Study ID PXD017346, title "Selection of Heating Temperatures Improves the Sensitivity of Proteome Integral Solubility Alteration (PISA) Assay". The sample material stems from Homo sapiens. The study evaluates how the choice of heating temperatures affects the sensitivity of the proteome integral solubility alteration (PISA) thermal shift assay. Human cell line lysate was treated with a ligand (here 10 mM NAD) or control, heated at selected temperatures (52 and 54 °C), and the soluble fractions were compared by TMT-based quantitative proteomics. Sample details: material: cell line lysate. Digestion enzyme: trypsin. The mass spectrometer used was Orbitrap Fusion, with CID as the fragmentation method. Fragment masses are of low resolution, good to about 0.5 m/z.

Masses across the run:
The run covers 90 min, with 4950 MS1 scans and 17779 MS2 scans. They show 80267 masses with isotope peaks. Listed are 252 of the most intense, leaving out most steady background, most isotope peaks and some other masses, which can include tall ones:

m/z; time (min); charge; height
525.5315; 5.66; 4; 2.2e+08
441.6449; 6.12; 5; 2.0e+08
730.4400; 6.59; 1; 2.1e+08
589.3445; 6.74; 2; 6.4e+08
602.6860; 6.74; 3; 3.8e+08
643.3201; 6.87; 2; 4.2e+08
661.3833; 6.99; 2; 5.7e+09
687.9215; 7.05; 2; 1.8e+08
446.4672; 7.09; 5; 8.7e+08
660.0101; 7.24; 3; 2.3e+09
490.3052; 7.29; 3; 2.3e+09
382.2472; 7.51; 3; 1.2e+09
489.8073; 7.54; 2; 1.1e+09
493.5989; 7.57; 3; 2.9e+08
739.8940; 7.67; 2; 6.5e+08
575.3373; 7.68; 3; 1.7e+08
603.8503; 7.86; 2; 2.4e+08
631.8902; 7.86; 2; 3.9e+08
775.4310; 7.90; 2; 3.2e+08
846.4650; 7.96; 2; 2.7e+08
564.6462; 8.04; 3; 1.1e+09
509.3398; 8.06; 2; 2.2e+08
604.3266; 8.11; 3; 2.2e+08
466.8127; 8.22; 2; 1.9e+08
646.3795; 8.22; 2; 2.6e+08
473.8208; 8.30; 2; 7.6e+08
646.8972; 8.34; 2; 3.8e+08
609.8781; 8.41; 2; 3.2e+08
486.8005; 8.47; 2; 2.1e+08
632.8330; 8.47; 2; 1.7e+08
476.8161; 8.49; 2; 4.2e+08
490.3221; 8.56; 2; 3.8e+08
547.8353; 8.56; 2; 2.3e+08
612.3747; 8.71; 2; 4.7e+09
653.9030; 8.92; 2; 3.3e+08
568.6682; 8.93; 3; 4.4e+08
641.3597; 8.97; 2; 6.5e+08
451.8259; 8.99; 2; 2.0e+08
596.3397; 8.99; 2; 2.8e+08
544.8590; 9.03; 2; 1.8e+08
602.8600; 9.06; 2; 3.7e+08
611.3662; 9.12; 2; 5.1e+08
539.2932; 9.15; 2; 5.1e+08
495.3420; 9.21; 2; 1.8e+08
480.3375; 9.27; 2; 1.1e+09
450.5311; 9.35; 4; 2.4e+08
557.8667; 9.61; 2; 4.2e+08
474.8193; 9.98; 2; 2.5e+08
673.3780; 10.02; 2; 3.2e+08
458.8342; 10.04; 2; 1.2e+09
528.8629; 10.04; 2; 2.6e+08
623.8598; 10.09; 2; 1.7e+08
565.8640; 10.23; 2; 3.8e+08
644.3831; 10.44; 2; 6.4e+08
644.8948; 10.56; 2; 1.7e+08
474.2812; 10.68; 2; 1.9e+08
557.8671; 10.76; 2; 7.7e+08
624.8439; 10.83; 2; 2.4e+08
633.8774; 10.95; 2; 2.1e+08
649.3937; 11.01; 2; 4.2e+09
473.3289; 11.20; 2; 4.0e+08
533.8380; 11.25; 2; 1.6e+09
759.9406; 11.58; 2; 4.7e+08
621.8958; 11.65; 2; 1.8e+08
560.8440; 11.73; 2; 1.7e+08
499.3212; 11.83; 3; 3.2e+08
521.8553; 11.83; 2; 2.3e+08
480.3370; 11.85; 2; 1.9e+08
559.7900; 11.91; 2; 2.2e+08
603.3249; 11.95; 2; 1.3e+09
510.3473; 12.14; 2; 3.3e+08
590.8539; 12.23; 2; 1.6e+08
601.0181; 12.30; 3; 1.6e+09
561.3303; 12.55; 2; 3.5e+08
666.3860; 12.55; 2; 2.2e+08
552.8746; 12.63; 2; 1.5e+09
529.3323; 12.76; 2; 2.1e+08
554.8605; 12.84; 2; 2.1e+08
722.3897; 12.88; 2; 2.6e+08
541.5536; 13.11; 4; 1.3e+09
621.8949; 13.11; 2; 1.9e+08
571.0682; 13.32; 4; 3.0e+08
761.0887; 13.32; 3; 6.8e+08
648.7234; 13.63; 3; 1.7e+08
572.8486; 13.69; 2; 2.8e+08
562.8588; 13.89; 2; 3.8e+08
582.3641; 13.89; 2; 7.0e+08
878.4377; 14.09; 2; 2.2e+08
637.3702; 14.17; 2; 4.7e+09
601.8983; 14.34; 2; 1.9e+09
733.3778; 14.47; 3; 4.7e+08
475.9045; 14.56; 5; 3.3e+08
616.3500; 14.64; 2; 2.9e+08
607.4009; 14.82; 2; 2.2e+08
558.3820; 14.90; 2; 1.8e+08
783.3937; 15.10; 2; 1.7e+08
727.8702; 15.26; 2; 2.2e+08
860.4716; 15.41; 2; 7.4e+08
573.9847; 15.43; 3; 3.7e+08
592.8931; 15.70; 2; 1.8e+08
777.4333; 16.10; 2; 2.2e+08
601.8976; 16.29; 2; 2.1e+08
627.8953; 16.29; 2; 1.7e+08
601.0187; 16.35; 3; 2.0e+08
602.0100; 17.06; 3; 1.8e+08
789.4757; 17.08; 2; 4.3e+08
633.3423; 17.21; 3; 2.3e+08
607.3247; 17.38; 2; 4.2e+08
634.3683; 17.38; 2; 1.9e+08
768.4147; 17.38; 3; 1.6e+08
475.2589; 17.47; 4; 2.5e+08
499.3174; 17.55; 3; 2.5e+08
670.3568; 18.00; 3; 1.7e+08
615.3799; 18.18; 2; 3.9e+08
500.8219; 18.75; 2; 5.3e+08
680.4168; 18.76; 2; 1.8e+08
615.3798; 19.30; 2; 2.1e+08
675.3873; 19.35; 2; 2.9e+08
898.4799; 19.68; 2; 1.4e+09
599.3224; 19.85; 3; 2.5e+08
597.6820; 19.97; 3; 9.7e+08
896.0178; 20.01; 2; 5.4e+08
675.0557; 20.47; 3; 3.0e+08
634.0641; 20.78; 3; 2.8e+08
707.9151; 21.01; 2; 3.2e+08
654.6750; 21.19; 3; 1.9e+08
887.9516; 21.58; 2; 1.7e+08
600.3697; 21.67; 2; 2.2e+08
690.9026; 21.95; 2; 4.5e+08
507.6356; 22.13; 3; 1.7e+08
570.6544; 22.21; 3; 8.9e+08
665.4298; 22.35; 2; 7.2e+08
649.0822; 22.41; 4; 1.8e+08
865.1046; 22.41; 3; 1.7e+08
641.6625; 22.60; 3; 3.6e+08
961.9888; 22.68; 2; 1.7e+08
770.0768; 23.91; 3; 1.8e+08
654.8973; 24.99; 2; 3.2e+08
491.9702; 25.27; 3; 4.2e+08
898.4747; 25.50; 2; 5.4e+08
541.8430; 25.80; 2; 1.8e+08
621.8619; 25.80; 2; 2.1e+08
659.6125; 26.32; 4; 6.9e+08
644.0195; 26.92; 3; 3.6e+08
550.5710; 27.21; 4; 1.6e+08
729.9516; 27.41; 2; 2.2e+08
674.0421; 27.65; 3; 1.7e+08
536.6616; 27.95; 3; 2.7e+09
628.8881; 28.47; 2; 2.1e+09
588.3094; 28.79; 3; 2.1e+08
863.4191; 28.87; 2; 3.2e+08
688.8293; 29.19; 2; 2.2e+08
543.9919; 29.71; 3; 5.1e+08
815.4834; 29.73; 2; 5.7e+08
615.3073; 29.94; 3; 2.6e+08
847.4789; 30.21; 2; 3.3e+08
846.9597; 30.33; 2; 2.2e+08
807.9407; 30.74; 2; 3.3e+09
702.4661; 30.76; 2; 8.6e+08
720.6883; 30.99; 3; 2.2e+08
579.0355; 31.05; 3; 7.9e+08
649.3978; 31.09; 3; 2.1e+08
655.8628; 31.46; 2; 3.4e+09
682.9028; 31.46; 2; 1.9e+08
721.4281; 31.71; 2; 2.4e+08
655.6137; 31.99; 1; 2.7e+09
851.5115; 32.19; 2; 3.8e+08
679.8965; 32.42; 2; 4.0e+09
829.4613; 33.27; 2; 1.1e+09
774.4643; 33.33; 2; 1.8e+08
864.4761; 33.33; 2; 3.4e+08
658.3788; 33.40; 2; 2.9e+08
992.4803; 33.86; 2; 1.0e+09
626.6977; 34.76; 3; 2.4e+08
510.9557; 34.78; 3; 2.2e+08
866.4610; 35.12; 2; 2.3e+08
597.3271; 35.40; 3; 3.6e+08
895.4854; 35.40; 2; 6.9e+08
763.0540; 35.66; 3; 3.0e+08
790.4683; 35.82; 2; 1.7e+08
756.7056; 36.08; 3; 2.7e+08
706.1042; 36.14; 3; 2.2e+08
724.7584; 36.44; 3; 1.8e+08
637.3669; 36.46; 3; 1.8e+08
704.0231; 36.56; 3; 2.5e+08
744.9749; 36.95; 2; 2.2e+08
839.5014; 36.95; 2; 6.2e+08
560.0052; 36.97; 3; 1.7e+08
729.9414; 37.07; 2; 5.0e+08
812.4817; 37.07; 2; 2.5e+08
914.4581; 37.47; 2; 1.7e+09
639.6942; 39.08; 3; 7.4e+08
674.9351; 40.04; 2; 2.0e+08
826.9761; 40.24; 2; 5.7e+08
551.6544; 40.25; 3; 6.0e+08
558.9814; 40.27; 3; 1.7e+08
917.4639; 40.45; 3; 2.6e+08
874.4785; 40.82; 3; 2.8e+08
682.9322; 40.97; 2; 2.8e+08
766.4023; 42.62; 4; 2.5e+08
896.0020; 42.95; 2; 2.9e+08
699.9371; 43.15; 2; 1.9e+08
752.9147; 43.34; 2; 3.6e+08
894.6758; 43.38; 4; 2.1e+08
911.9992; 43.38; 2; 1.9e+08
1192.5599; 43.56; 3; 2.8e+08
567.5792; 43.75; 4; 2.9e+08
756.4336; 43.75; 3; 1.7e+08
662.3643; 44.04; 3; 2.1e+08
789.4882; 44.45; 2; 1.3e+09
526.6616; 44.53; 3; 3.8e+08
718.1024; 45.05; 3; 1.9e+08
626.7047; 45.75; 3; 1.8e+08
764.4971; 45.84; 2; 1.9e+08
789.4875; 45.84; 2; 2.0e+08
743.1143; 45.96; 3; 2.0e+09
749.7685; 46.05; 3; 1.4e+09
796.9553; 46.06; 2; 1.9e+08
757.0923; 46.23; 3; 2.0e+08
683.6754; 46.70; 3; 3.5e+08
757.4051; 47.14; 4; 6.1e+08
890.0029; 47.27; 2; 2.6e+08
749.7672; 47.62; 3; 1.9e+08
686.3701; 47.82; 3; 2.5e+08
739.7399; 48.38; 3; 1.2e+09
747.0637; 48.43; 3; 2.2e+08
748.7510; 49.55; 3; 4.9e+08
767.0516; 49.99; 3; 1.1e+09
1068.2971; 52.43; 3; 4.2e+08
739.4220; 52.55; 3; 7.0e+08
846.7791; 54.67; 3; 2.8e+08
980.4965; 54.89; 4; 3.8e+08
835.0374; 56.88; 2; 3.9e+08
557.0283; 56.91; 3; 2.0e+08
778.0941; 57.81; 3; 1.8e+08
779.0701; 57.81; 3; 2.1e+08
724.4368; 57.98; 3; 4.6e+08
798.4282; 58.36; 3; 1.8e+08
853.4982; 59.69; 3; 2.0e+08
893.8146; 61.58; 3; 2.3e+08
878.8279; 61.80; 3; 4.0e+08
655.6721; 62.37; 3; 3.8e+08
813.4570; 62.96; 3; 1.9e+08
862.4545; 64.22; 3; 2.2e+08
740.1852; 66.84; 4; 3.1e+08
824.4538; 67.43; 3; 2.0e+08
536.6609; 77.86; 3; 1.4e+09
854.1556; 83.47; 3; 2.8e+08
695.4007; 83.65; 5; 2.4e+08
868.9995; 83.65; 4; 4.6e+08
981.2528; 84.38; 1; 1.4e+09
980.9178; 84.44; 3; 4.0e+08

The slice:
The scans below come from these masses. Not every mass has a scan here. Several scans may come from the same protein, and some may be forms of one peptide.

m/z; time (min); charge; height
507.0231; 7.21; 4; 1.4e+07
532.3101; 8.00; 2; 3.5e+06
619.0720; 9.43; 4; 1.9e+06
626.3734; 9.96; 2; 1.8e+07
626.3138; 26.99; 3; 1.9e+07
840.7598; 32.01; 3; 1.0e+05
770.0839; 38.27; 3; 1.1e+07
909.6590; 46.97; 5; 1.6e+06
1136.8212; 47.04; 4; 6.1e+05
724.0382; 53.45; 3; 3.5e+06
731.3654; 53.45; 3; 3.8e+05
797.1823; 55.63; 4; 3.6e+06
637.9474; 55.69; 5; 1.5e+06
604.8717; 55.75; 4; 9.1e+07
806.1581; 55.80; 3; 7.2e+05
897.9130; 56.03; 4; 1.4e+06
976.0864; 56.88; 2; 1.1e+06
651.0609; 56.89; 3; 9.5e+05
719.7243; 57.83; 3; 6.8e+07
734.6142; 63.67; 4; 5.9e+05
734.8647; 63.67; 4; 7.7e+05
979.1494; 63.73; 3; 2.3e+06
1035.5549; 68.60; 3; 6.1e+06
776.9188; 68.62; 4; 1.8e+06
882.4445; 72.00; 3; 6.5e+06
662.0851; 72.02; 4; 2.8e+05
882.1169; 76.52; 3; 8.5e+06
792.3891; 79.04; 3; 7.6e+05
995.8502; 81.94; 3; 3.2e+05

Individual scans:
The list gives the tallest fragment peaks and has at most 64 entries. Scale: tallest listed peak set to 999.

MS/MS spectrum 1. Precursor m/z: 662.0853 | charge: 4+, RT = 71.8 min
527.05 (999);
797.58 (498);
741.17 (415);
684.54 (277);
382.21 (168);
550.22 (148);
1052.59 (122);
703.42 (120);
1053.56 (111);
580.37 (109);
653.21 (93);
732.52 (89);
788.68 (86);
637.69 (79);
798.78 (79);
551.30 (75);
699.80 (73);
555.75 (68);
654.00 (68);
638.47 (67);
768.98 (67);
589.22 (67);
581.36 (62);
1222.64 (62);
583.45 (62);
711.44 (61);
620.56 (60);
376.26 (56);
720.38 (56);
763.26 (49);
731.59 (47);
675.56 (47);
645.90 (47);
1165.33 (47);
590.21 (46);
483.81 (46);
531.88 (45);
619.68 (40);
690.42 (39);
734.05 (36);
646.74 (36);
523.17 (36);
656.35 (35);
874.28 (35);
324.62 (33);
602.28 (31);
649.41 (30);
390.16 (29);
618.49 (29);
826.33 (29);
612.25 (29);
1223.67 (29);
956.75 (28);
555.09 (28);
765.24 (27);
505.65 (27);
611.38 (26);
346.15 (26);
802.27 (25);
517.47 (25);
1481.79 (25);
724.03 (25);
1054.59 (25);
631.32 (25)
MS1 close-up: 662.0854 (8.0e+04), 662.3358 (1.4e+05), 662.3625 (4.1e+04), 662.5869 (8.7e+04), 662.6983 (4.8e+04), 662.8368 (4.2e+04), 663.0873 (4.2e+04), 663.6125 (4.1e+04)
Best candidate: [TMT6plex]-VFIMDNC[Carbamidomethyl]EELIPEYLN[Deamidated]FIR (85%)
From: Heat shock protein HSP 90-alpha (HSP90AA1, P07900)
Ion assignments: 527.05 y8^2, 550.22 y4, 583.45 y9^2, 589.22 b3, 684.54 b9^2, 703.42 b4-17, 720.38 b4, 741.17 b10^2, 768.98 y12^2, 788.68 b11-18^2, 797.58 b11^2, 826.33 y6, 1052.59 y8

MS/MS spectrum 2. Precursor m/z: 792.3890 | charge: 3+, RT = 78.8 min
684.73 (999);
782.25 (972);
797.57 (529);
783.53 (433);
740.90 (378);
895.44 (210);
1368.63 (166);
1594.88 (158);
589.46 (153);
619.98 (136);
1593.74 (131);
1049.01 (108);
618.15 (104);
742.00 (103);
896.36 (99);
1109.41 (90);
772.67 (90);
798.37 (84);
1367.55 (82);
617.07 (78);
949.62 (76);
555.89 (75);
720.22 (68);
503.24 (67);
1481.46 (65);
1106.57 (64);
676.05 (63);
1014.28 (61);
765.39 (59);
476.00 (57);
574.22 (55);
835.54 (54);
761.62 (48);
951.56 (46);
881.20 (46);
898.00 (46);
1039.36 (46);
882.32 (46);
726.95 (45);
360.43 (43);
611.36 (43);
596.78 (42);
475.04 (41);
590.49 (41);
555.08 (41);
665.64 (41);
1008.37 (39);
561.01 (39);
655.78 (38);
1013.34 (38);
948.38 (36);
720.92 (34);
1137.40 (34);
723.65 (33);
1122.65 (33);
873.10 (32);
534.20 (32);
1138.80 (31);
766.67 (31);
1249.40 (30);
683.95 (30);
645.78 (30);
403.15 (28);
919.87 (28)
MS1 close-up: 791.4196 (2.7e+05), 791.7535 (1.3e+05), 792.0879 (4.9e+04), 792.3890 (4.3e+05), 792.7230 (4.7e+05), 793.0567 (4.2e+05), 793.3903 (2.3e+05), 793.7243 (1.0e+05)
Against scan 1, this peptide measures about 270.17 Da lighter. Recurring here: scan 1's b3, b4, b9^2, b10^2 and b11^2. Moved by the same mass: that scan's y8 to 782.25 (y6 here).
Best candidate: [TMT6plex]-VFIMDNC[Carbamidomethyl]EELIPEYLNF (99%)
From: Heat shock protein HSP 90-alpha (HSP90AA1, P07900)
Ion assignments: 589.46 b3, 590.49 b3 iso1, 619.98 b8^2, 684.73 b9^2, 720.22 b4, 740.90 b10^2, 782.25 y6, 797.57 b11^2, 835.54 b5, 895.44 y7, 896.36 y7 iso1, 949.62 b6, 1008.37 y8, 1049.01 b15^2, 1109.41 b7, 1137.40 y9, 1367.55 b9, 1593.74 b11, 1594.88 b11 iso1

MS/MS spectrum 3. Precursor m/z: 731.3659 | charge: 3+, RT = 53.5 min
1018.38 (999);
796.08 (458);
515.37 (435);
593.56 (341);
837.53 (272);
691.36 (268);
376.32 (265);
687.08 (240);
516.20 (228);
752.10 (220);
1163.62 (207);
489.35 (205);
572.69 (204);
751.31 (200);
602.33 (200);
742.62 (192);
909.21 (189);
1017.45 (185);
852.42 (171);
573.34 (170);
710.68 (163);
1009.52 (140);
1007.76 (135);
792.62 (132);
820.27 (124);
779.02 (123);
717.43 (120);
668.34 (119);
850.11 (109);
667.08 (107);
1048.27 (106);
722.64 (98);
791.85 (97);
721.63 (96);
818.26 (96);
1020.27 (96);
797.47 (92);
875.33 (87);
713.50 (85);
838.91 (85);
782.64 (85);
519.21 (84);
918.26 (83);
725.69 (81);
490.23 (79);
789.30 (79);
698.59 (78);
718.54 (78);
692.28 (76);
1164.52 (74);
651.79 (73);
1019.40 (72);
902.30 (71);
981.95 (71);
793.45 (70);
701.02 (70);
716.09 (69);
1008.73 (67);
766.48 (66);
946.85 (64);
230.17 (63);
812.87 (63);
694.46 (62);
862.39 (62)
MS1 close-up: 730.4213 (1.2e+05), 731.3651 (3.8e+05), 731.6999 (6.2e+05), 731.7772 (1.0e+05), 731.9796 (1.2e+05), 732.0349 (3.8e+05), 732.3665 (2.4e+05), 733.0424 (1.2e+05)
Best candidate: [TMT6plex]-C[Carbamidomethyl]EGDEVEDLYELLK[TMT6plex] with a sodium ion in place of a proton (+21.982 Da); the site is not settled (90%)
From: Diphthine--ammonia ligase (DPH6, Q7L8W6)
Ion assignments: 376.32 y1, 489.35 y2, 490.23 y2 iso1, 515.37 y6^2, 519.21 b2, 602.33 y3, 687.08 y9^2, 691.36 b4, 692.28 b4 iso1, 725.69 p-18^3, 751.31 y10^2, 796.08 b11^2, 820.27 b5, 837.53 y12^2, 852.42 b12^2, 909.21 b13^2, 1048.27 b7, 1163.62 b8, 1164.52 b8 iso1

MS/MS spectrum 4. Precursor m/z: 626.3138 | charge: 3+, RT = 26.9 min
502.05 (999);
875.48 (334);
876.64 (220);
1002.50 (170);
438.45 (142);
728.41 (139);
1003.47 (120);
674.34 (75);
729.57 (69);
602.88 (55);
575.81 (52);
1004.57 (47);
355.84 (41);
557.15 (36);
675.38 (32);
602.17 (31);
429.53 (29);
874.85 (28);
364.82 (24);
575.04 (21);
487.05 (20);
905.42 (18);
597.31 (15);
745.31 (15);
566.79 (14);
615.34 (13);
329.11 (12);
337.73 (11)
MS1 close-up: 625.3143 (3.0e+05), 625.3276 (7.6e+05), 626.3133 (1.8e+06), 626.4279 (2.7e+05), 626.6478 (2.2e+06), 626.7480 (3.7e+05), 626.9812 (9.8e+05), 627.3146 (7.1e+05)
Best candidate: [TMT6plex]-NSPSLFPC[Carbamidomethyl]APLC[Carbamidomethyl]ER (99%)
From: ERBB receptor feedback inhibitor 1 (ERRFI1, Q9UJM3)
Ion assignments: 438.45 b6^2, 487.05 b7^2, 502.05 y8^2, 602.17 b9^2, 615.34 b4, 674.34 y5, 728.41 b5, 729.57 b5 iso1, 875.48 b6, 876.64 b6 iso1, 905.42 y7, 1002.50 y8, 1003.47 y8 iso1

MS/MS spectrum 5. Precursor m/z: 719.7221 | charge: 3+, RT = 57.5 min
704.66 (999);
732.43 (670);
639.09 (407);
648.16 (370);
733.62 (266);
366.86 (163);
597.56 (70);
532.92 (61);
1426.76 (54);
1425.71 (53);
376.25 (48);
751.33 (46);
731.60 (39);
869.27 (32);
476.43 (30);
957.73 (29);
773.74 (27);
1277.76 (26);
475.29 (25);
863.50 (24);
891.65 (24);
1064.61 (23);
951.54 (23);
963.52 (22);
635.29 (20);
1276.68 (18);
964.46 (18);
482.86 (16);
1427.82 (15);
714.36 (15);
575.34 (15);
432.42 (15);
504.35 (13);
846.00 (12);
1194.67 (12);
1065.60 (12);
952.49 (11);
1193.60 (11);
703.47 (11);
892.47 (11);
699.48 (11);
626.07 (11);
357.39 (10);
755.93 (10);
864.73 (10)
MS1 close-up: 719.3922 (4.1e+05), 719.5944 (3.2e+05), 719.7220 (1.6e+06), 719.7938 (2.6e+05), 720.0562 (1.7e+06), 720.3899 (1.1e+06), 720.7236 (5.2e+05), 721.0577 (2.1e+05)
Best candidate: [TMT6plex]-EFLFNAIETMPC[Carbamidomethyl]VK[TMT6plex] (99%)
From: Ribonucleoside-diphosphate reductase subunit M2 (RRM2, P31350)
Ion assignments: 366.86 y4^2, 376.25 y1, 475.29 y2, 476.43 b6^2, 532.92 b7^2, 597.56 b8^2, 635.29 y3, 639.09 b9-18^2 or y9^2, 648.16 b9^2, 704.66 b10-18^2, 732.43 y4, 733.62 y4 iso1, 951.54 b6, 952.49 b6 iso1, 1064.61 b7, 1065.60 b7 iso1, 1193.60 b8, 1277.76 y9, 1425.71 b10, 1426.76 b10 iso1

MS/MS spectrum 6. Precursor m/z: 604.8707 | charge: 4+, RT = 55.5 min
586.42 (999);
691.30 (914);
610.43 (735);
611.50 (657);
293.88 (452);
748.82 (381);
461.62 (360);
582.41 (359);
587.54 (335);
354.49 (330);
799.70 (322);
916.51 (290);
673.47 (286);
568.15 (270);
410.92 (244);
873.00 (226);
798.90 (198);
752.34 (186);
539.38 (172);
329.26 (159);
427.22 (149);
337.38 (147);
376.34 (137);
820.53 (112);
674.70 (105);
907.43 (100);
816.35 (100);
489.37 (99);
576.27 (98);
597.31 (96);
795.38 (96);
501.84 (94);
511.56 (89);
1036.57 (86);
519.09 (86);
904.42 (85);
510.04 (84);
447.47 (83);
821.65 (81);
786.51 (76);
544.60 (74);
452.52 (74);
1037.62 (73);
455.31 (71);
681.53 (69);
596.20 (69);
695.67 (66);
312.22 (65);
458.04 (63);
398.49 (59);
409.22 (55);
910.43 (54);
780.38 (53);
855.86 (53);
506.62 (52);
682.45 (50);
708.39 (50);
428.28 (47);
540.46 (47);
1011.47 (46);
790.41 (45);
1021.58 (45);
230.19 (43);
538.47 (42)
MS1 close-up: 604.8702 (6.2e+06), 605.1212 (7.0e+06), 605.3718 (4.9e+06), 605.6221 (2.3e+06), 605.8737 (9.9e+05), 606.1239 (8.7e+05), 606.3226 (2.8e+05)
Best candidate: [TMT6plex]-VPLAPITDPQQLQLSPLK[TMT6plex] (99%)
From: Ribonucleoside-diphosphate reductase subunit M2 (RRM2, P31350)
Ion assignments: 293.88 y3^2, 329.26 b1, 337.38 y4^2, 354.49 b5^2, 376.34 y1, 410.92 b6^2, 489.37 y2, 539.38 b3, 540.46 b3 iso1, 586.42 y3, 587.54 y3 iso1, 610.43 b4, 673.47 y4, 691.30 y10^2, 748.82 y11^2, 752.34 b12^2, 786.51 y5, 798.90 y12^2, 816.35 b13^2, 820.53 b6, 873.00 b14^2, 904.42 y14^2, 916.51 b15^2, 1036.57 b8

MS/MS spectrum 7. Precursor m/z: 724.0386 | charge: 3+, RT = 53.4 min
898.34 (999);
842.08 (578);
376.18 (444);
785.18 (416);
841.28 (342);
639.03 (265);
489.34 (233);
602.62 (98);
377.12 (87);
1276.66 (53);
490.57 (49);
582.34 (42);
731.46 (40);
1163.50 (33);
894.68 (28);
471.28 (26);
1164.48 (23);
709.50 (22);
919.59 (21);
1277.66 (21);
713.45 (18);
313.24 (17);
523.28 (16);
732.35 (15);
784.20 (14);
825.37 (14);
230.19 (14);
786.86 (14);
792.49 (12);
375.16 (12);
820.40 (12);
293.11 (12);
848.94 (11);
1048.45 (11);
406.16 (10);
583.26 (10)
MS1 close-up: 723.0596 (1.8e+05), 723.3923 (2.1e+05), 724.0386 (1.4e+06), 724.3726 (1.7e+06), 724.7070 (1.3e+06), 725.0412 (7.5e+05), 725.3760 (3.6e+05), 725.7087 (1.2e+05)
Relative to scan 3, this peptide measures about 21.98 Da lighter. Recurring here: that scan's b5, b7, b8, y1, y2 and y3. Moved by the same mass, divided by the ion's charge: that scan's b11^2 to 785.18, b12^2 to 841.28, b13^2 to 898.34.
Best candidate: [TMT6plex]-C[Carbamidomethyl]EGDEVEDLYELLK[TMT6plex] (99%)
From: Diphthine--ammonia ligase (DPH6, Q7L8W6)
Ion assignments: 376.18 y1, 377.12 y1 iso1, 471.28 y2-18, 489.34 y2, 582.34 b8^2, 602.62 y3, 639.03 b9^2, 785.18 b11^2, 820.40 b5, 841.28 b12^2, 894.68 y5, 898.34 b13^2, 919.59 b6, 1048.45 b7, 1163.50 b8, 1164.48 b8 iso1, 1276.66 b9, 1277.66 b9 iso1

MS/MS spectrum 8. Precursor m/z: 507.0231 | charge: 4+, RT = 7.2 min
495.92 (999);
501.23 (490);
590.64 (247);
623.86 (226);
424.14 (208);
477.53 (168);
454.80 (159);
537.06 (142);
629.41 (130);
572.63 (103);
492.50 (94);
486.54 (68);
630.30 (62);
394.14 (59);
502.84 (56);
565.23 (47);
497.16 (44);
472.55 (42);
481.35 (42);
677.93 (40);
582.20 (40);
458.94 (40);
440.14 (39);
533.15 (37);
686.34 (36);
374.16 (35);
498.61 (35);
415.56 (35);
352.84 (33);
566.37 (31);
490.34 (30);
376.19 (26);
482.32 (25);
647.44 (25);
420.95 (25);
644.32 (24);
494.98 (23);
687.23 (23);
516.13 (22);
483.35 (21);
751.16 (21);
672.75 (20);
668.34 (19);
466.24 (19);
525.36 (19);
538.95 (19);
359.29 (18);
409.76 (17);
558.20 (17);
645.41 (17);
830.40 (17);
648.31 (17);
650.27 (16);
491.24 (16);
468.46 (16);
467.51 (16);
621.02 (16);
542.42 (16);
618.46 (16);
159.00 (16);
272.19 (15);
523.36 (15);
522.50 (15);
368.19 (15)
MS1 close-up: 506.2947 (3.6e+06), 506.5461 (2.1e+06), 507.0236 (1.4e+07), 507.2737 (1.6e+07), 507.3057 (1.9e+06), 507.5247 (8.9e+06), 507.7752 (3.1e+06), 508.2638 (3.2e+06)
Best candidate: [TMT6plex]-RFQANPEANWGPRPR (99%)
From: tRNA (guanine(26)-N(2))-dimethyltransferase (TRMT1, Q9NXH9)
Ion assignments: 424.14 b5^2, 477.53 y8^2, 492.50 y13-18^3, 537.06 b7^2, 572.63 b8^2, 582.20 y5, 590.64 y10^2, 629.41 b9^2, 647.44 y11^2

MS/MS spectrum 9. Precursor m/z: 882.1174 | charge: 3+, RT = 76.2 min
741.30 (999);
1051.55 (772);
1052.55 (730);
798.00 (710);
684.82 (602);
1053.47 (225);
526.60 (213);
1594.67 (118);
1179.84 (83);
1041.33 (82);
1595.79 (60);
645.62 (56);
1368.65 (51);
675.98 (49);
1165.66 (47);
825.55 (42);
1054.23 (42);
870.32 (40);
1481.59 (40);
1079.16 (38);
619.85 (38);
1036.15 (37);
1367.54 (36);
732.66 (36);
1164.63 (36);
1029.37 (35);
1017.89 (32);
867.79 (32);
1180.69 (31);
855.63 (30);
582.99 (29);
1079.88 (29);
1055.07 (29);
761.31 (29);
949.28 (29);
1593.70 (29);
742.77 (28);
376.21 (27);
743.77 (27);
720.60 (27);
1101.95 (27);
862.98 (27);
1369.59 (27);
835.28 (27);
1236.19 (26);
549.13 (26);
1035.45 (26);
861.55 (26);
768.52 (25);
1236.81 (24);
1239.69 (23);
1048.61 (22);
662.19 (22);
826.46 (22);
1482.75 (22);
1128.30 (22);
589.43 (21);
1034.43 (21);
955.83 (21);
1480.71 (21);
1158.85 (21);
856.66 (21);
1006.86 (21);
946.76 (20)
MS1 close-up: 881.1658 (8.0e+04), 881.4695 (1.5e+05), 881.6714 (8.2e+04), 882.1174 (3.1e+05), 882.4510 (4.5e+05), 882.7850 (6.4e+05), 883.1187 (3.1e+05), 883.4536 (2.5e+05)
Against scan 1, the neutral mass is about 0.98 Da lighter. The peaks in common include scan 1's b3, b4, b10^2, y8^2, y9^2 and y12^2.
Best candidate: [TMT6plex]-VFIMDNC[Carbamidomethyl]EELIPEYLNFIR (99%)
From: Heat shock protein HSP 90-alpha (HSP90AA1, P07900)
Ion assignments: 526.60 y8^2, 582.99 y9^2, 589.43 b3, 720.60 b4, 741.30 b10^2, 768.52 y12^2, 825.55 y6, 826.46 y6 iso1, 1048.61 b15^2, 1051.55 y8, 1158.85 y18^2, 1164.63 y9, 1367.54 b9, 1480.71 b10, 1593.70 b11

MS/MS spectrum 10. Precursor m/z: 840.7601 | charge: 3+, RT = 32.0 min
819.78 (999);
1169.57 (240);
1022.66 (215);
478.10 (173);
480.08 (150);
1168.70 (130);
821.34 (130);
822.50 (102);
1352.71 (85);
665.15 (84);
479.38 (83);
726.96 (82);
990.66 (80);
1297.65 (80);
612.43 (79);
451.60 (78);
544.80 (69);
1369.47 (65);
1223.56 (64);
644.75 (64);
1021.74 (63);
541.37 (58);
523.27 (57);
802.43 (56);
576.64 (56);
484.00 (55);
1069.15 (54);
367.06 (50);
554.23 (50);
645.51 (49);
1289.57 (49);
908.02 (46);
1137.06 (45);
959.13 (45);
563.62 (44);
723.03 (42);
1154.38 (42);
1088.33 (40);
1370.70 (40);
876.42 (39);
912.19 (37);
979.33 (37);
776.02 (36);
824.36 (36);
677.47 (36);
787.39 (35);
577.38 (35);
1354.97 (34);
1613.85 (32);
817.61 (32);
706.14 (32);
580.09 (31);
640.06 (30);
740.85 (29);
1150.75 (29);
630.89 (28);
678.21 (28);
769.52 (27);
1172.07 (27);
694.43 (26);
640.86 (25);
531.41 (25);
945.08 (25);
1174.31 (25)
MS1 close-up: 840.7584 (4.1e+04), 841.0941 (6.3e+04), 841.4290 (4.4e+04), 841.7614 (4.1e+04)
Best candidate: [TMT6plex]-HQLGGPM[Oxidation]WAEPIHDLDFVGR (99%)
From: tRNA (guanine(26)-N(2))-dimethyltransferase (TRMT1, Q9NXH9)
Ion assignments: 367.06 b1, 478.10 y4, 480.08 y8^2, 612.43 b9^2, 665.15 b4, 802.43 b6-17, 819.78 b6, 821.34 y7, 908.02 b14^2, 1168.70 y10, 1223.56 b9, 1297.65 y11, 1352.71 b10

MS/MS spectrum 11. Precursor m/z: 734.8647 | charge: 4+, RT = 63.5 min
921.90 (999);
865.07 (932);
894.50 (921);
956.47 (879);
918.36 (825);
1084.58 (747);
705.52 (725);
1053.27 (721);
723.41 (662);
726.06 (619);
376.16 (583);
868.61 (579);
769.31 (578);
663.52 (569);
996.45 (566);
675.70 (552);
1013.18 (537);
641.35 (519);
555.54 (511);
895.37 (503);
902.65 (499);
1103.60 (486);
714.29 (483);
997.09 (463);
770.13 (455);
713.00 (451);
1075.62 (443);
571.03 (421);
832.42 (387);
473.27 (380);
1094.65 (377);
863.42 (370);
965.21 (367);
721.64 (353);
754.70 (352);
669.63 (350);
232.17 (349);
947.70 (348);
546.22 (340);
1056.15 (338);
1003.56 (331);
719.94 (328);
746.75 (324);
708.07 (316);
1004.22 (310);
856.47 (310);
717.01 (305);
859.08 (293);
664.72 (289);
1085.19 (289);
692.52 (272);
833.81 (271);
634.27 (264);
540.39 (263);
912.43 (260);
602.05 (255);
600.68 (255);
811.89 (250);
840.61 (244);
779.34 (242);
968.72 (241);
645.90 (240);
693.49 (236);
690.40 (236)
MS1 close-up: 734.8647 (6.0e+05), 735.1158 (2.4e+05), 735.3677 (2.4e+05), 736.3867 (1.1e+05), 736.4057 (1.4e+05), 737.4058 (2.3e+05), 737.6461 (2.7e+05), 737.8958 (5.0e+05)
Best candidate: [TMT6plex]-YFTQGN[Deamidated]C[Carbamidomethyl]VNLTEALSLYEEQLGR picked at isotope +1 (55%); alternatively [TMT6plex]-YFTQGNC[Carbamidomethyl]VN[Deamidated]LTEALSLYEEQLGR picked at isotope +1 (20%); alternatively [TMT6plex]-YFTQ[Deamidated]GNC[Carbamidomethyl]VNLTEALSLYEEQLGR picked at isotope +1 (10%)
From: Spermine synthase (SMS, P52788)
Ion assignments, assuming the first: 232.17 y2, 473.27 y4, 540.39 b2, 602.05 y5, 641.35 b3, 769.31 b4, 811.89 y14^2, 865.07 b13^2, 868.61 y15^2, 894.50 y7, 895.37 y7 iso1, 912.43 b14-18^2, 918.36 y16^2, 921.90 b14^2, 965.21 b15^2, 1094.65 y9

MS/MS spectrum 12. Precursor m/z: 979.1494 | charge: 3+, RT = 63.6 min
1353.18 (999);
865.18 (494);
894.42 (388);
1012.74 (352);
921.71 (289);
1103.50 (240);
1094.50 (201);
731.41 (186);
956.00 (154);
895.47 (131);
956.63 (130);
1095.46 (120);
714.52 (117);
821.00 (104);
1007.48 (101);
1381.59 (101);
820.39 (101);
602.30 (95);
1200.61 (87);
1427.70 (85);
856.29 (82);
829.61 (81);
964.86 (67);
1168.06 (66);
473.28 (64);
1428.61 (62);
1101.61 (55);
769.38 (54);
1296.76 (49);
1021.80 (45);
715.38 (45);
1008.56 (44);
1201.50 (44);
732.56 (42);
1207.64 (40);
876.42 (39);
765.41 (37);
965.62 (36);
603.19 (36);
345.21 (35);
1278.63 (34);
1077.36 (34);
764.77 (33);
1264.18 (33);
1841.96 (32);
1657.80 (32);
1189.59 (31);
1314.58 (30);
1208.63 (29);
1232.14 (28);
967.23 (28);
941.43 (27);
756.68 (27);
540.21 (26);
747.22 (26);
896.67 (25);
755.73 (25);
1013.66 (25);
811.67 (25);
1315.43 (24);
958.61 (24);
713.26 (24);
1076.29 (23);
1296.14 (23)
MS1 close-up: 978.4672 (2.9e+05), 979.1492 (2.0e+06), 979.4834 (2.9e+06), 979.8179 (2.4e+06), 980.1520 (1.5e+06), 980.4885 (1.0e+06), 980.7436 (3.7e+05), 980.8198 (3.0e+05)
Best candidate: [TMT6plex]-YFTQGN[Deamidated]C[Carbamidomethyl]VNLTEALSLYEEQLGR (90%); alternatively [TMT6plex]-YFTQ[Deamidated]GNC[Carbamidomethyl]VNLTEALSLYEEQLGR (5%)
From: Spermine synthase (SMS, P52788)
Ion assignments, assuming the first: 345.21 y3, 473.28 y4, 540.21 b2, 602.30 y5, 603.19 y5 iso1, 713.26 y6-18, 714.52 b10^2, 731.41 y6, 732.56 y6 iso1, 764.77 b11^2, 769.38 b4, 811.67 y14^2, 820.39 b12-18^2, 829.61 b12^2, 856.29 b13-18^2 or b13-17^2, 865.18 b13^2, 876.42 y7-18, 894.42 y7, 895.47 y7 iso1, 921.71 b14^2, 941.43 b6, 956.00 b15-18^2, 1007.48 y8, 1008.56 y8 iso1, 1012.74 b16-18^2, 1094.50 y9, 1095.46 y9 iso1, 1101.61 b7, 1103.50 b17^2, 1200.61 b8, 1201.50 b8 iso1, 1207.64 y10, 1208.63 y10 iso1, 1232.14 b19^2, 1278.63 y11, 1296.14 b20^2, 1314.58 b9, 1315.43 b9 iso1, 1381.59 b22^2, 1427.70 b10, 1428.61 b10 iso1, 1657.80 b12, 1841.96 b14

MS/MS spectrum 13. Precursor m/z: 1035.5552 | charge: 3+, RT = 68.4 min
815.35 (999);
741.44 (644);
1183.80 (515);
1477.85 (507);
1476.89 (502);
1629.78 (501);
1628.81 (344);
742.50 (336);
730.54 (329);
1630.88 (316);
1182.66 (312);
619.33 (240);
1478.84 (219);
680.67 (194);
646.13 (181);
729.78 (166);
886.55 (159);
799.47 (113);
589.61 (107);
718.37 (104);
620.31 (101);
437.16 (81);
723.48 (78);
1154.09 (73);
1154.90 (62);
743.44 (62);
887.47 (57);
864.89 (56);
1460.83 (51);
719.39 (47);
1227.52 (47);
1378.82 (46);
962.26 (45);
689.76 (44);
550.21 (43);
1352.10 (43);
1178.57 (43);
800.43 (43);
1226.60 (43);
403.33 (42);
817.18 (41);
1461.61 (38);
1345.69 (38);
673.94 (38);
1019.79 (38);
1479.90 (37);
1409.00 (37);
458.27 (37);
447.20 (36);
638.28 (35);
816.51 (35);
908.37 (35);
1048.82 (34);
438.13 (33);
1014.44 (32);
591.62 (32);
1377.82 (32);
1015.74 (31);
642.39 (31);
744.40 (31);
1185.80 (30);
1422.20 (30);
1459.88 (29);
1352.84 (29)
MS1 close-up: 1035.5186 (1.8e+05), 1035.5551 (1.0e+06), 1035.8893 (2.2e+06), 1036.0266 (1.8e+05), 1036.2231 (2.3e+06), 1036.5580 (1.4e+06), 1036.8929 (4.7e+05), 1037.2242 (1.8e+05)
Best candidate: [TMT6plex]-DLPSVPPLELSVPADYPAQSPLWIDR (99%)
From: Mediator of RNA polymerase II transcription subunit 15 (MED15, Q96RN5)
Ion assignments: 403.33 y3, 458.27 b2, 589.61 b9^2, 642.39 b4, 646.13 b10^2, 723.48 b5-18, 741.44 b5, 742.50 b5 iso1, 799.47 y6, 800.43 y6 iso1, 815.35 y14^2, 886.55 y7, 887.47 y7 iso1, 962.26 b16^2, 1014.44 y8, 1182.66 y10, 1345.69 y11, 1377.82 b11, 1460.83 y12, 1476.89 b12, 1477.85 b12 iso1, 1628.81 y14

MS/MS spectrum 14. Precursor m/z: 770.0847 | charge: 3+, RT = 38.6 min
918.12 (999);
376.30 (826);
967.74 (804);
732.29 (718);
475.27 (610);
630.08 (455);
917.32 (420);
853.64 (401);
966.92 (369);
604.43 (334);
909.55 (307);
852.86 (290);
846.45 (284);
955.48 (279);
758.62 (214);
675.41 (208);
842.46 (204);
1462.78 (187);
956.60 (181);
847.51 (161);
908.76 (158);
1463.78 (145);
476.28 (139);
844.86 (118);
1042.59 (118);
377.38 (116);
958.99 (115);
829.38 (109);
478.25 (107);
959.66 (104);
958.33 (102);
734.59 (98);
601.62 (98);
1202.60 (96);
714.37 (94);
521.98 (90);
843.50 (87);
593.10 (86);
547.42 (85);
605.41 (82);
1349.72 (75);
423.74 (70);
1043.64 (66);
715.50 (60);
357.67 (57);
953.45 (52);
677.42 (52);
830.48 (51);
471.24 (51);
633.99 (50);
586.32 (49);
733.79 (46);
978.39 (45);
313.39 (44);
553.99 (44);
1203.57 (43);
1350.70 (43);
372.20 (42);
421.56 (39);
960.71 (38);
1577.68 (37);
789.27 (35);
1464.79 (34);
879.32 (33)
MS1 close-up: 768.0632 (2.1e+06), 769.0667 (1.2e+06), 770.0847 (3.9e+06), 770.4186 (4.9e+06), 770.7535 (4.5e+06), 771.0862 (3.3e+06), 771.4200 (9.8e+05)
Best candidate: [TMT6plex]-ENQLQLSC[Carbamidomethyl]FINQEVK[TMT6plex] (99%)
From: Ubiquitin carboxyl-terminal hydrolase 14 (USP14, P54578)
Ion assignments: 376.30 y1, 377.38 y1 iso1, 423.74 y5^2, 475.27 y2, 476.28 y2 iso1, 478.25 b6^2, 521.98 b7^2, 553.99 y7^2, 586.32 y3-18, 593.10 b8-18^2, 601.62 b8^2, 604.43 y3, 605.41 y3 iso1, 633.99 y8^2, 675.41 b9^2, 677.42 y9^2, 714.37 b4, 732.29 b10^2 or y4, 733.79 y10^2, 829.38 y5-17, 830.48 y5-17 iso1, 842.46 b5, 843.50 b5 iso1, 846.45 y5, 847.51 y5 iso1, 852.86 b12^2, 909.55 y13-18^2, 917.32 b13^2, 955.48 b6, 956.60 b6 iso1, 959.66 y6, 960.71 y6 iso1, 966.92 b14^2, 1042.59 b7, 1043.64 b7 iso1, 1202.60 b8, 1203.57 b8 iso1, 1349.72 b9, 1350.70 b9 iso1, 1462.78 b10, 1463.78 b10 iso1

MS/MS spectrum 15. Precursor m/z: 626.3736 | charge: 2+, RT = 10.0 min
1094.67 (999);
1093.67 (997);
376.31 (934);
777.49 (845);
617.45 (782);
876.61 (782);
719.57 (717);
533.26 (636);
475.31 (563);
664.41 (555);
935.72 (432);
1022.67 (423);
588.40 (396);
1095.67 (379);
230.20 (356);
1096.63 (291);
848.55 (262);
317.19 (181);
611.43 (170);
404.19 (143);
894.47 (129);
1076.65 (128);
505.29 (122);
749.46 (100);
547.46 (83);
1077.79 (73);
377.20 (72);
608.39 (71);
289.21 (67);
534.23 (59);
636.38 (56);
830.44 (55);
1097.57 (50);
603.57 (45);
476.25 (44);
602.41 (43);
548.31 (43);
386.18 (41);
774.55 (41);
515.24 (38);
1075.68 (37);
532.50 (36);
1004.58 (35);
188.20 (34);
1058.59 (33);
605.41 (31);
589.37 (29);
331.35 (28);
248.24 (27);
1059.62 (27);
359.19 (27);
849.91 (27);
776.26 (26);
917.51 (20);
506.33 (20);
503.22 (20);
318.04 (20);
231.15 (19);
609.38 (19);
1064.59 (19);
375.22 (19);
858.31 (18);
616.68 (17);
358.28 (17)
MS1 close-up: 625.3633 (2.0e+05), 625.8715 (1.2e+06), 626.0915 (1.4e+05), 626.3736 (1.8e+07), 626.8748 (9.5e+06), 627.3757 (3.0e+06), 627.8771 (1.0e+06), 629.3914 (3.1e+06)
Best candidate: [TMT6plex]-SSEMLVK[TMT6plex] (99%)
From: Kinesin light chain 2 (KLC2, Q9H0B6)
Ion assignments: 289.21 a1, 317.19 b1, 359.19 y1-17, 376.31 y1 or a2, 386.18 b2-18, 404.19 b2, 475.31 y2, 476.25 y2 iso1, 505.29 a3, 515.24 b3-18, 533.26 b3, 534.23 b3 iso1, 588.40 y3, 589.37 y3 iso1, 617.45 p-18^2, 636.38 a4, 664.41 b4, 719.57 y4, 749.46 a5, 777.49 b5, 830.44 y5-18, 848.55 y5, 876.61 b6, 935.72 y6

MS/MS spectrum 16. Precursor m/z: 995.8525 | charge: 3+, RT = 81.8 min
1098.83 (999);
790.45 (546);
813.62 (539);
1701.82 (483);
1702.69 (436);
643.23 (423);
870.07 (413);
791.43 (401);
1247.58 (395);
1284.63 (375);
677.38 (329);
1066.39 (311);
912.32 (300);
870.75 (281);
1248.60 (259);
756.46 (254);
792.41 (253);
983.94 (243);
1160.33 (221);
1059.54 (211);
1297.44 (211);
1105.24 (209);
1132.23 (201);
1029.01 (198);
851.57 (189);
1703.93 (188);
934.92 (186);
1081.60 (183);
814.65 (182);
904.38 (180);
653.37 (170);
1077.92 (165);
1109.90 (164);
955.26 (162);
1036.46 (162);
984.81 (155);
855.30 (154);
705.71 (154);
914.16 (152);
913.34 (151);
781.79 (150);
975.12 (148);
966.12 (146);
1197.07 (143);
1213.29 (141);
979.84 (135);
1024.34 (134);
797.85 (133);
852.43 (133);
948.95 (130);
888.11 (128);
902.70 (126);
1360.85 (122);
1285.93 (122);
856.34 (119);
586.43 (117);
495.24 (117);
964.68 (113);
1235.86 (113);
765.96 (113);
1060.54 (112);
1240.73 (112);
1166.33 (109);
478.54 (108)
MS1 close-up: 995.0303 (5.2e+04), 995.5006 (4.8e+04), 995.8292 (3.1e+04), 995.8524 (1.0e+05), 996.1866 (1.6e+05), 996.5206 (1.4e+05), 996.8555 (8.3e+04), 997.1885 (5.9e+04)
Best candidate: [TMT6plex]-YFHIPIGNLPEDISTFGSDLFFAR (99%)
From: DNA polymerase epsilon catalytic subunit A (POLE, Q07864)
Ion assignments: 586.43 b8^2, 653.37 y5, 677.38 b3, 790.45 b4, 813.62 b12^2, 851.57 y15^2, 855.30 y7, 870.07 b13^2, 912.32 y8, 913.34 y8 iso1, 1059.54 y9, 1060.54 y9 iso1, 1066.39 b17^2, 1098.83 y20^2, 1109.90 b18^2, 1247.58 y11, 1248.60 y11 iso1, 1284.63 b9, 1297.44 y23^2 or b21^2, 1701.82 y15, 1702.69 y15 iso1

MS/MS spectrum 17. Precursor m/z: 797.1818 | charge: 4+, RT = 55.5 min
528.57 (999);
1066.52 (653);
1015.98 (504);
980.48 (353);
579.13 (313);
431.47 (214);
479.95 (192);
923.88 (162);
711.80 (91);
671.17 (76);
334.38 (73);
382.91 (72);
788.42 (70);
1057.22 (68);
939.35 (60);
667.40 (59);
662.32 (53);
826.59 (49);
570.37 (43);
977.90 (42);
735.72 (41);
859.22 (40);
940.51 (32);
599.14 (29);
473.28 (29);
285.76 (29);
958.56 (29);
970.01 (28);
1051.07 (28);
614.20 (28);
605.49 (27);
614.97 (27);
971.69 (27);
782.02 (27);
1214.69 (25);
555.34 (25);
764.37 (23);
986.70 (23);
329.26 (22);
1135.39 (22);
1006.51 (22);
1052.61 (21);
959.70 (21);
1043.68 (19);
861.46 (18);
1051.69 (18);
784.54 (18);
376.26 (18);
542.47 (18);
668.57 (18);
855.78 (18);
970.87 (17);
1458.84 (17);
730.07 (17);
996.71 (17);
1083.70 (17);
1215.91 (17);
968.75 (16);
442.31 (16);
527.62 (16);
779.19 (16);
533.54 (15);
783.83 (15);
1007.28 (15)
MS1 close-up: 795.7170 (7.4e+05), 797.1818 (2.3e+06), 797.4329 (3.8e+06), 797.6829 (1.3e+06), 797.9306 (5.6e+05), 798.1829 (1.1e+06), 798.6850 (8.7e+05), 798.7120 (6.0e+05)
Best candidate: [TMT6plex]-VLLGVDLGSMDEEEEIATPPPPPPPK[TMT6plex] (99%)
From: Stress-induced-phosphoprotein 1 (STIP1, P31948)
Ion assignments: 285.76 y3^2, 329.26 b1, 334.38 y4^2, 382.91 y5^2, 431.47 y6^2, 473.28 y2, 479.95 y7^2, 528.57 y8^2, 555.34 b3, 570.37 y3, 579.13 y9^2, 667.40 y4, 668.57 y4 iso1, 671.17 y11^2, 711.80 b5, 764.37 y5, 826.59 b6, 923.88 b15^2, 958.56 y7, 959.70 y7 iso1, 980.48 b16^2, 986.70 y16^2, 1006.51 b17-18^2, 1015.98 b17^2, 1057.22 b18-18^2, 1066.52 b18^2, 1214.69 b10

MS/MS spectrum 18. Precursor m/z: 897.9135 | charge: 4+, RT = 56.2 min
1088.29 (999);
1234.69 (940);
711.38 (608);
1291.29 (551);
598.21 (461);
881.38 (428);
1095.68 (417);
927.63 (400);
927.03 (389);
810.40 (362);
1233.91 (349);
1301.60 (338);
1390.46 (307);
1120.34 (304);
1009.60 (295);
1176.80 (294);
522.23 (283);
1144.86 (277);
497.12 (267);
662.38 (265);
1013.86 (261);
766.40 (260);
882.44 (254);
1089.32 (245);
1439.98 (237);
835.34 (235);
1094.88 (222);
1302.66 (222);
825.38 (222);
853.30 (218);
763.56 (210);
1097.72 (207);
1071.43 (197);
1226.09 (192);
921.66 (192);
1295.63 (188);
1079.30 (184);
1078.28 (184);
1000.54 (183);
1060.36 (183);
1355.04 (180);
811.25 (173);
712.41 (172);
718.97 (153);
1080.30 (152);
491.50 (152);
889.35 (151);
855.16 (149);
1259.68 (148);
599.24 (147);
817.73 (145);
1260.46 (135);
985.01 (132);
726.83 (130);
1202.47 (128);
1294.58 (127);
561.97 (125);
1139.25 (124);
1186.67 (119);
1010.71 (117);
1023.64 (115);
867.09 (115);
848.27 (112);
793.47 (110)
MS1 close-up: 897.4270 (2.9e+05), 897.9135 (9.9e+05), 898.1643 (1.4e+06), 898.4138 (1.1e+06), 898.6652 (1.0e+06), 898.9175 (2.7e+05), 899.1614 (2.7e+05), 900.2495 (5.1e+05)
Best candidate: [TMT6plex]-YEPFSFADDIGSNNC[Carbamidomethyl]GYYDLQAVLTHQGR with a sodium ion in place of a proton (+21.982 Da) (unlocalised) (90%)
From: Ubiquitin carboxyl-terminal hydrolase 14 (USP14, P54578)
Ion assignments: 497.12 y4, 522.23 b2, 561.97 y10^2, 598.21 y5, 599.24 y5 iso1, 711.38 y6, 712.41 y6 iso1, 763.56 y20^3, 766.40 b4, 793.47 y13^2 or y7-17, 810.40 y7, 811.25 y7 iso1, 835.34 b5-18, 853.30 b5, 881.38 y8, 882.44 y8 iso1, 1000.54 b6, 1009.60 y9, 1010.71 y9 iso1, 1071.43 b7, 1088.29 y19^2, 1144.86 y20^2, 1186.67 b8, 1202.47 y21^2, 1233.91 b19^2, 1259.68 y11 or y22^2, 1301.60 b9, 1302.66 b9 iso1, 1390.46 b22^2, 1439.98 b23^2

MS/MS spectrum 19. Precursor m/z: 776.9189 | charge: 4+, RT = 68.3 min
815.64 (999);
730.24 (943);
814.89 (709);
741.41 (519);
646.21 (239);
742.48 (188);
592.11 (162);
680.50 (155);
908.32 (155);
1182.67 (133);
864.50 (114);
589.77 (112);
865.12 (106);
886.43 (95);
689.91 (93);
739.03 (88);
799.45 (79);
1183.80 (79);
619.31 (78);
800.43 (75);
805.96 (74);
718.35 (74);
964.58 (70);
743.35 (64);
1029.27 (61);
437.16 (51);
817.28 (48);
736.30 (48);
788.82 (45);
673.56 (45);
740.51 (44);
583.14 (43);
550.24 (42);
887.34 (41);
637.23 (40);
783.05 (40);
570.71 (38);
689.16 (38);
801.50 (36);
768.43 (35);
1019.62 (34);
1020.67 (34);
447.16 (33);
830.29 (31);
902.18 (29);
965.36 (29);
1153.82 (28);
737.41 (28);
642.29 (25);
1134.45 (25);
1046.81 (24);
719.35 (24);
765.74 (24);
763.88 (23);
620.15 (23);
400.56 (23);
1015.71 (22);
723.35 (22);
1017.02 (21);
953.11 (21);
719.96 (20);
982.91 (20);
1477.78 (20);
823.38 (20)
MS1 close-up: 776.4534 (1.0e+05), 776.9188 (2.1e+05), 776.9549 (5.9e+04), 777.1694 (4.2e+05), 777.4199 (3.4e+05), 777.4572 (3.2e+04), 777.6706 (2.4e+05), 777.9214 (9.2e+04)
The same neutral mass as scan 13, at another charge and at about the same time. The peaks in common include scan 13's b4, b5, b10^2, y6, y7, y10 and y14^2.
Best candidate: [TMT6plex]-DLPSVPPLELSVPADYPAQSPLWIDR (99%)
From: Mediator of RNA polymerase II transcription subunit 15 (MED15, Q96RN5)
Ion assignments: 592.11 y10^2, 642.29 b4, 646.21 b10^2, 723.35 b5-18, 739.03 b12^2, 741.41 b5, 742.48 b5 iso1, 799.45 y6, 814.89 y14^2, 864.50 y15^2, 886.43 y7, 887.34 y7 iso1, 908.32 y16^2, 953.11 b16-18^2, 964.58 y17^2, 1029.27 y18^2, 1182.67 y10, 1183.80 y10 iso1

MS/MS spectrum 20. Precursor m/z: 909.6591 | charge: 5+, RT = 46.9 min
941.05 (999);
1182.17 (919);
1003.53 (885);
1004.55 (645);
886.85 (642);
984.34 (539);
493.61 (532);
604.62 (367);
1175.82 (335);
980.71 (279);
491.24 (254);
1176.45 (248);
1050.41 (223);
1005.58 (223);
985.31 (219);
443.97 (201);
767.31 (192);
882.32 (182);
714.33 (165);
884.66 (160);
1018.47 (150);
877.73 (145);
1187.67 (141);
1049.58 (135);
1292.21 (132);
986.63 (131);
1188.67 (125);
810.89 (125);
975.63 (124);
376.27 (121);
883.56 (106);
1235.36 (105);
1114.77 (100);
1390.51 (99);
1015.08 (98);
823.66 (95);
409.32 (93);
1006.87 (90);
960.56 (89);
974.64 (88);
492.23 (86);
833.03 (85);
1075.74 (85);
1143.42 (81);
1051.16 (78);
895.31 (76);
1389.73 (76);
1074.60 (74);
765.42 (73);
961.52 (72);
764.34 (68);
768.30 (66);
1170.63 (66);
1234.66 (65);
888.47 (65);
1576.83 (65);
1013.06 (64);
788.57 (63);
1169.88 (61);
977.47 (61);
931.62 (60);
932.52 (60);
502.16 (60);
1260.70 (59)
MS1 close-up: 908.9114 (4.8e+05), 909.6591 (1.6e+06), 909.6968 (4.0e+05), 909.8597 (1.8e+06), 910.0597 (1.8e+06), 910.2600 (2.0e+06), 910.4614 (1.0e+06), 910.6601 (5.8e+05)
Best candidate: [TMT6plex]-TPQNFSVPSPGPLNTPVNPSSVMSPAGSSQAEEQQYLDK[TMT6plex] (90%)
From: Mediator of RNA polymerase II transcription subunit 15 (MED15, Q96RN5)
Ion assignments: 376.27 y1, 409.32 b5^2, 491.24 y2, 492.23 y2 iso1, 604.62 y3, 767.31 y4, 768.30 y4 iso1, 895.31 y5, 984.34 y16^2, 986.63 b7-17, 1003.53 b7, 1004.55 b7 iso1, 1049.58 y17^2, 1170.63 b9-17, 1187.67 b9, 1188.67 b9 iso1, 1234.66 y21^2, 1389.73 y24^2

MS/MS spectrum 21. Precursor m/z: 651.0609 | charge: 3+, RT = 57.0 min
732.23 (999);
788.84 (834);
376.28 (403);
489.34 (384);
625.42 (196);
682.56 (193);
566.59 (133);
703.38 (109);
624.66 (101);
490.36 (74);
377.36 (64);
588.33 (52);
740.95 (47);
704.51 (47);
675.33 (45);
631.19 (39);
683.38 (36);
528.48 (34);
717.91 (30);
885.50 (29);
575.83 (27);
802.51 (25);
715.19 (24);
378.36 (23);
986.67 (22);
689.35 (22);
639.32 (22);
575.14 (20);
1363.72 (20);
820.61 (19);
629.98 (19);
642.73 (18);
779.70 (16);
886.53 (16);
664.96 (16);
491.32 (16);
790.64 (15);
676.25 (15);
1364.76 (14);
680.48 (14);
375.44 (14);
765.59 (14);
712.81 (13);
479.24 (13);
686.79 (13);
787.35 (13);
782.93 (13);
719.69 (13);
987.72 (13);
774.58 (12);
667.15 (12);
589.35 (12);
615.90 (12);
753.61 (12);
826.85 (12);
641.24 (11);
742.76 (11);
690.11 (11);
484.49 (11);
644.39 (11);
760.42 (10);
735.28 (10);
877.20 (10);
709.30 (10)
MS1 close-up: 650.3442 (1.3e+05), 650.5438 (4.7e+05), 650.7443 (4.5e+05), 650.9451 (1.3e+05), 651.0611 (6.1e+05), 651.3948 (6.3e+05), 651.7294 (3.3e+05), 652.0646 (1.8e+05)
Best candidate: [TMT6plex]-QGIFPITYVDVIK[TMT6plex] (99%)
From: Sorbin and SH3 domain-containing protein 1 (SORBS1, Q9BX66)
Ion assignments: 376.28 y1, 377.36 y1 iso1, 489.34 y2, 490.36 y2 iso1, 528.48 b3, 566.59 b8-18^2, 588.33 y3, 589.35 y3 iso1, 624.66 b9^2, 675.33 b4, 676.25 b4 iso1, 682.56 b10^2, 703.38 y4, 704.51 y4 iso1, 732.23 b11^2, 788.84 b12^2, 802.51 y5, 885.50 b6, 886.53 b6 iso1, 986.67 b7, 987.72 b7 iso1, 1363.72 b10, 1364.76 b10 iso1

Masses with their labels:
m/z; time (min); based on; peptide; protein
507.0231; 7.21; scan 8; [TMT6plex]-RFQANPEANWGPRPR; TRMT1
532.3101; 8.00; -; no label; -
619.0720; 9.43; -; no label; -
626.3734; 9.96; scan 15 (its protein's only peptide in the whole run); [TMT6plex]-SSEMLVK[TMT6plex]; KLC2 (rests on one peptide)
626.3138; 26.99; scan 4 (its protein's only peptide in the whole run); [TMT6plex]-NSPSLFPC[Carbamidomethyl]APLC[Carbamidomethyl]ER; ERRFI1 (rests on one peptide)
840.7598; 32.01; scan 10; [TMT6plex]-HQLGGPM[Oxidation]WAEPIHDLDFVGR; TRMT1
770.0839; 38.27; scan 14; [TMT6plex]-ENQLQLSC[Carbamidomethyl]FINQEVK[TMT6plex]; USP14
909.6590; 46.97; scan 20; [TMT6plex]-TPQNFSVPSPGPLNTPVNPSSVMSPAGSSQAEEQQYLDK[TMT6plex]; MED15
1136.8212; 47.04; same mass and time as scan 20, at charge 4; [TMT6plex]-TPQNFSVPSPGPLNTPVNPSSVMSPAGSSQAEEQQYLDK[TMT6plex]; MED15
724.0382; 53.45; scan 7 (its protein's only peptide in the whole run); [TMT6plex]-C[Carbamidomethyl]EGDEVEDLYELLK[TMT6plex]; DPH6 (rests on one peptide)
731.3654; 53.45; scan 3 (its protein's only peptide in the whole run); [TMT6plex]-C[Carbamidomethyl]EGDEVEDLYELLK[TMT6plex], carrying a sodium ion in place of a proton (+21.982 Da) at an undetermined site; DPH6 (rests on one peptide)
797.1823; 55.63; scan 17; [TMT6plex]-VLLGVDLGSMDEEEEIATPPPPPPPK[TMT6plex]; STIP1
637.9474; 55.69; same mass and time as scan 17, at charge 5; [TMT6plex]-VLLGVDLGSMDEEEEIATPPPPPPPK[TMT6plex]; STIP1
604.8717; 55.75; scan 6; [TMT6plex]-VPLAPITDPQQLQLSPLK[TMT6plex]; RRM2
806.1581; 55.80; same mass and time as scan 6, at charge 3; [TMT6plex]-VPLAPITDPQQLQLSPLK[TMT6plex]; RRM2
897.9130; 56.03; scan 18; [TMT6plex]-YEPFSFADDIGSNNC[Carbamidomethyl]GYYDLQAVLTHQGR + a sodium ion in place of a proton (+21.982 Da) (site open); USP14
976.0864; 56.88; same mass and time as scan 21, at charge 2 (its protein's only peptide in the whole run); [TMT6plex]-QGIFPITYVDVIK[TMT6plex]; SORBS1 (rests on one peptide)
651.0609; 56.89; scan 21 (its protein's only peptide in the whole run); [TMT6plex]-QGIFPITYVDVIK[TMT6plex]; SORBS1 (rests on one peptide)
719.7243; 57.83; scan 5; [TMT6plex]-EFLFNAIETMPC[Carbamidomethyl]VK[TMT6plex]; RRM2
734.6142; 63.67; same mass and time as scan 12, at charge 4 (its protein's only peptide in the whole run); [TMT6plex]-YFTQGN[Deamidated]C[Carbamidomethyl]VNLTEALSLYEEQLGR (site uncertain); SMS (rests on one peptide)
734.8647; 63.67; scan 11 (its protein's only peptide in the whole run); [TMT6plex]-YFTQGN[Deamidated]C[Carbamidomethyl]VNLTEALSLYEEQLGR picked at isotope +1 (uncertain); SMS (rests on one peptide)
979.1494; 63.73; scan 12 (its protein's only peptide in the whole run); [TMT6plex]-YFTQGN[Deamidated]C[Carbamidomethyl]VNLTEALSLYEEQLGR (site uncertain); SMS (rests on one peptide)
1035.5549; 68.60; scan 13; [TMT6plex]-DLPSVPPLELSVPADYPAQSPLWIDR; MED15
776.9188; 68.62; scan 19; [TMT6plex]-DLPSVPPLELSVPADYPAQSPLWIDR; MED15
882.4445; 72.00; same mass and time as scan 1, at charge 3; [TMT6plex]-VFIMDNC[Carbamidomethyl]EELIPEYLN[Deamidated]FIR; HSP90AA1
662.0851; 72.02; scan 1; [TMT6plex]-VFIMDNC[Carbamidomethyl]EELIPEYLN[Deamidated]FIR; HSP90AA1
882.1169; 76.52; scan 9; [TMT6plex]-VFIMDNC[Carbamidomethyl]EELIPEYLNFIR; HSP90AA1
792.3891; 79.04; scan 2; [TMT6plex]-VFIMDNC[Carbamidomethyl]EELIPEYLNF; HSP90AA1
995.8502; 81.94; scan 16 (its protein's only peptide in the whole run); [TMT6plex]-YFHIPIGNLPEDISTFGSDLFFAR; POLE (rests on one peptide)

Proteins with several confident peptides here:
- Scans 1, 2 and 9: 2 peptides of Heat shock protein HSP 90-alpha (HSP90AA1, P07900). These scans cover residues 368-386 of its 732 residues.
- Scans 5 and 6: 2 peptides of Ribonucleoside-diphosphate reductase subunit M2 (RRM2, P31350). These scans cover residues 6-23 and 191-204 of its 389 residues.
- Scans 8 and 10: 2 peptides of tRNA (guanine(26)-N(2))-dimethyltransferase (TRMT1, Q9NXH9). These scans cover residues 391-410 and 550-564 of its 659 residues.
- Scans 13, 19 and 20: 2 peptides of Mediator of RNA polymerase II transcription subunit 15 (MED15, Q96RN5). These scans cover residues 497-535 and 714-739 of its 788 residues.
- Scans 14 and 18: 2 peptides of Ubiquitin carboxyl-terminal hydrolase 14 (USP14, P54578). These scans cover residues 270-284 and 401-429 of its 494 residues.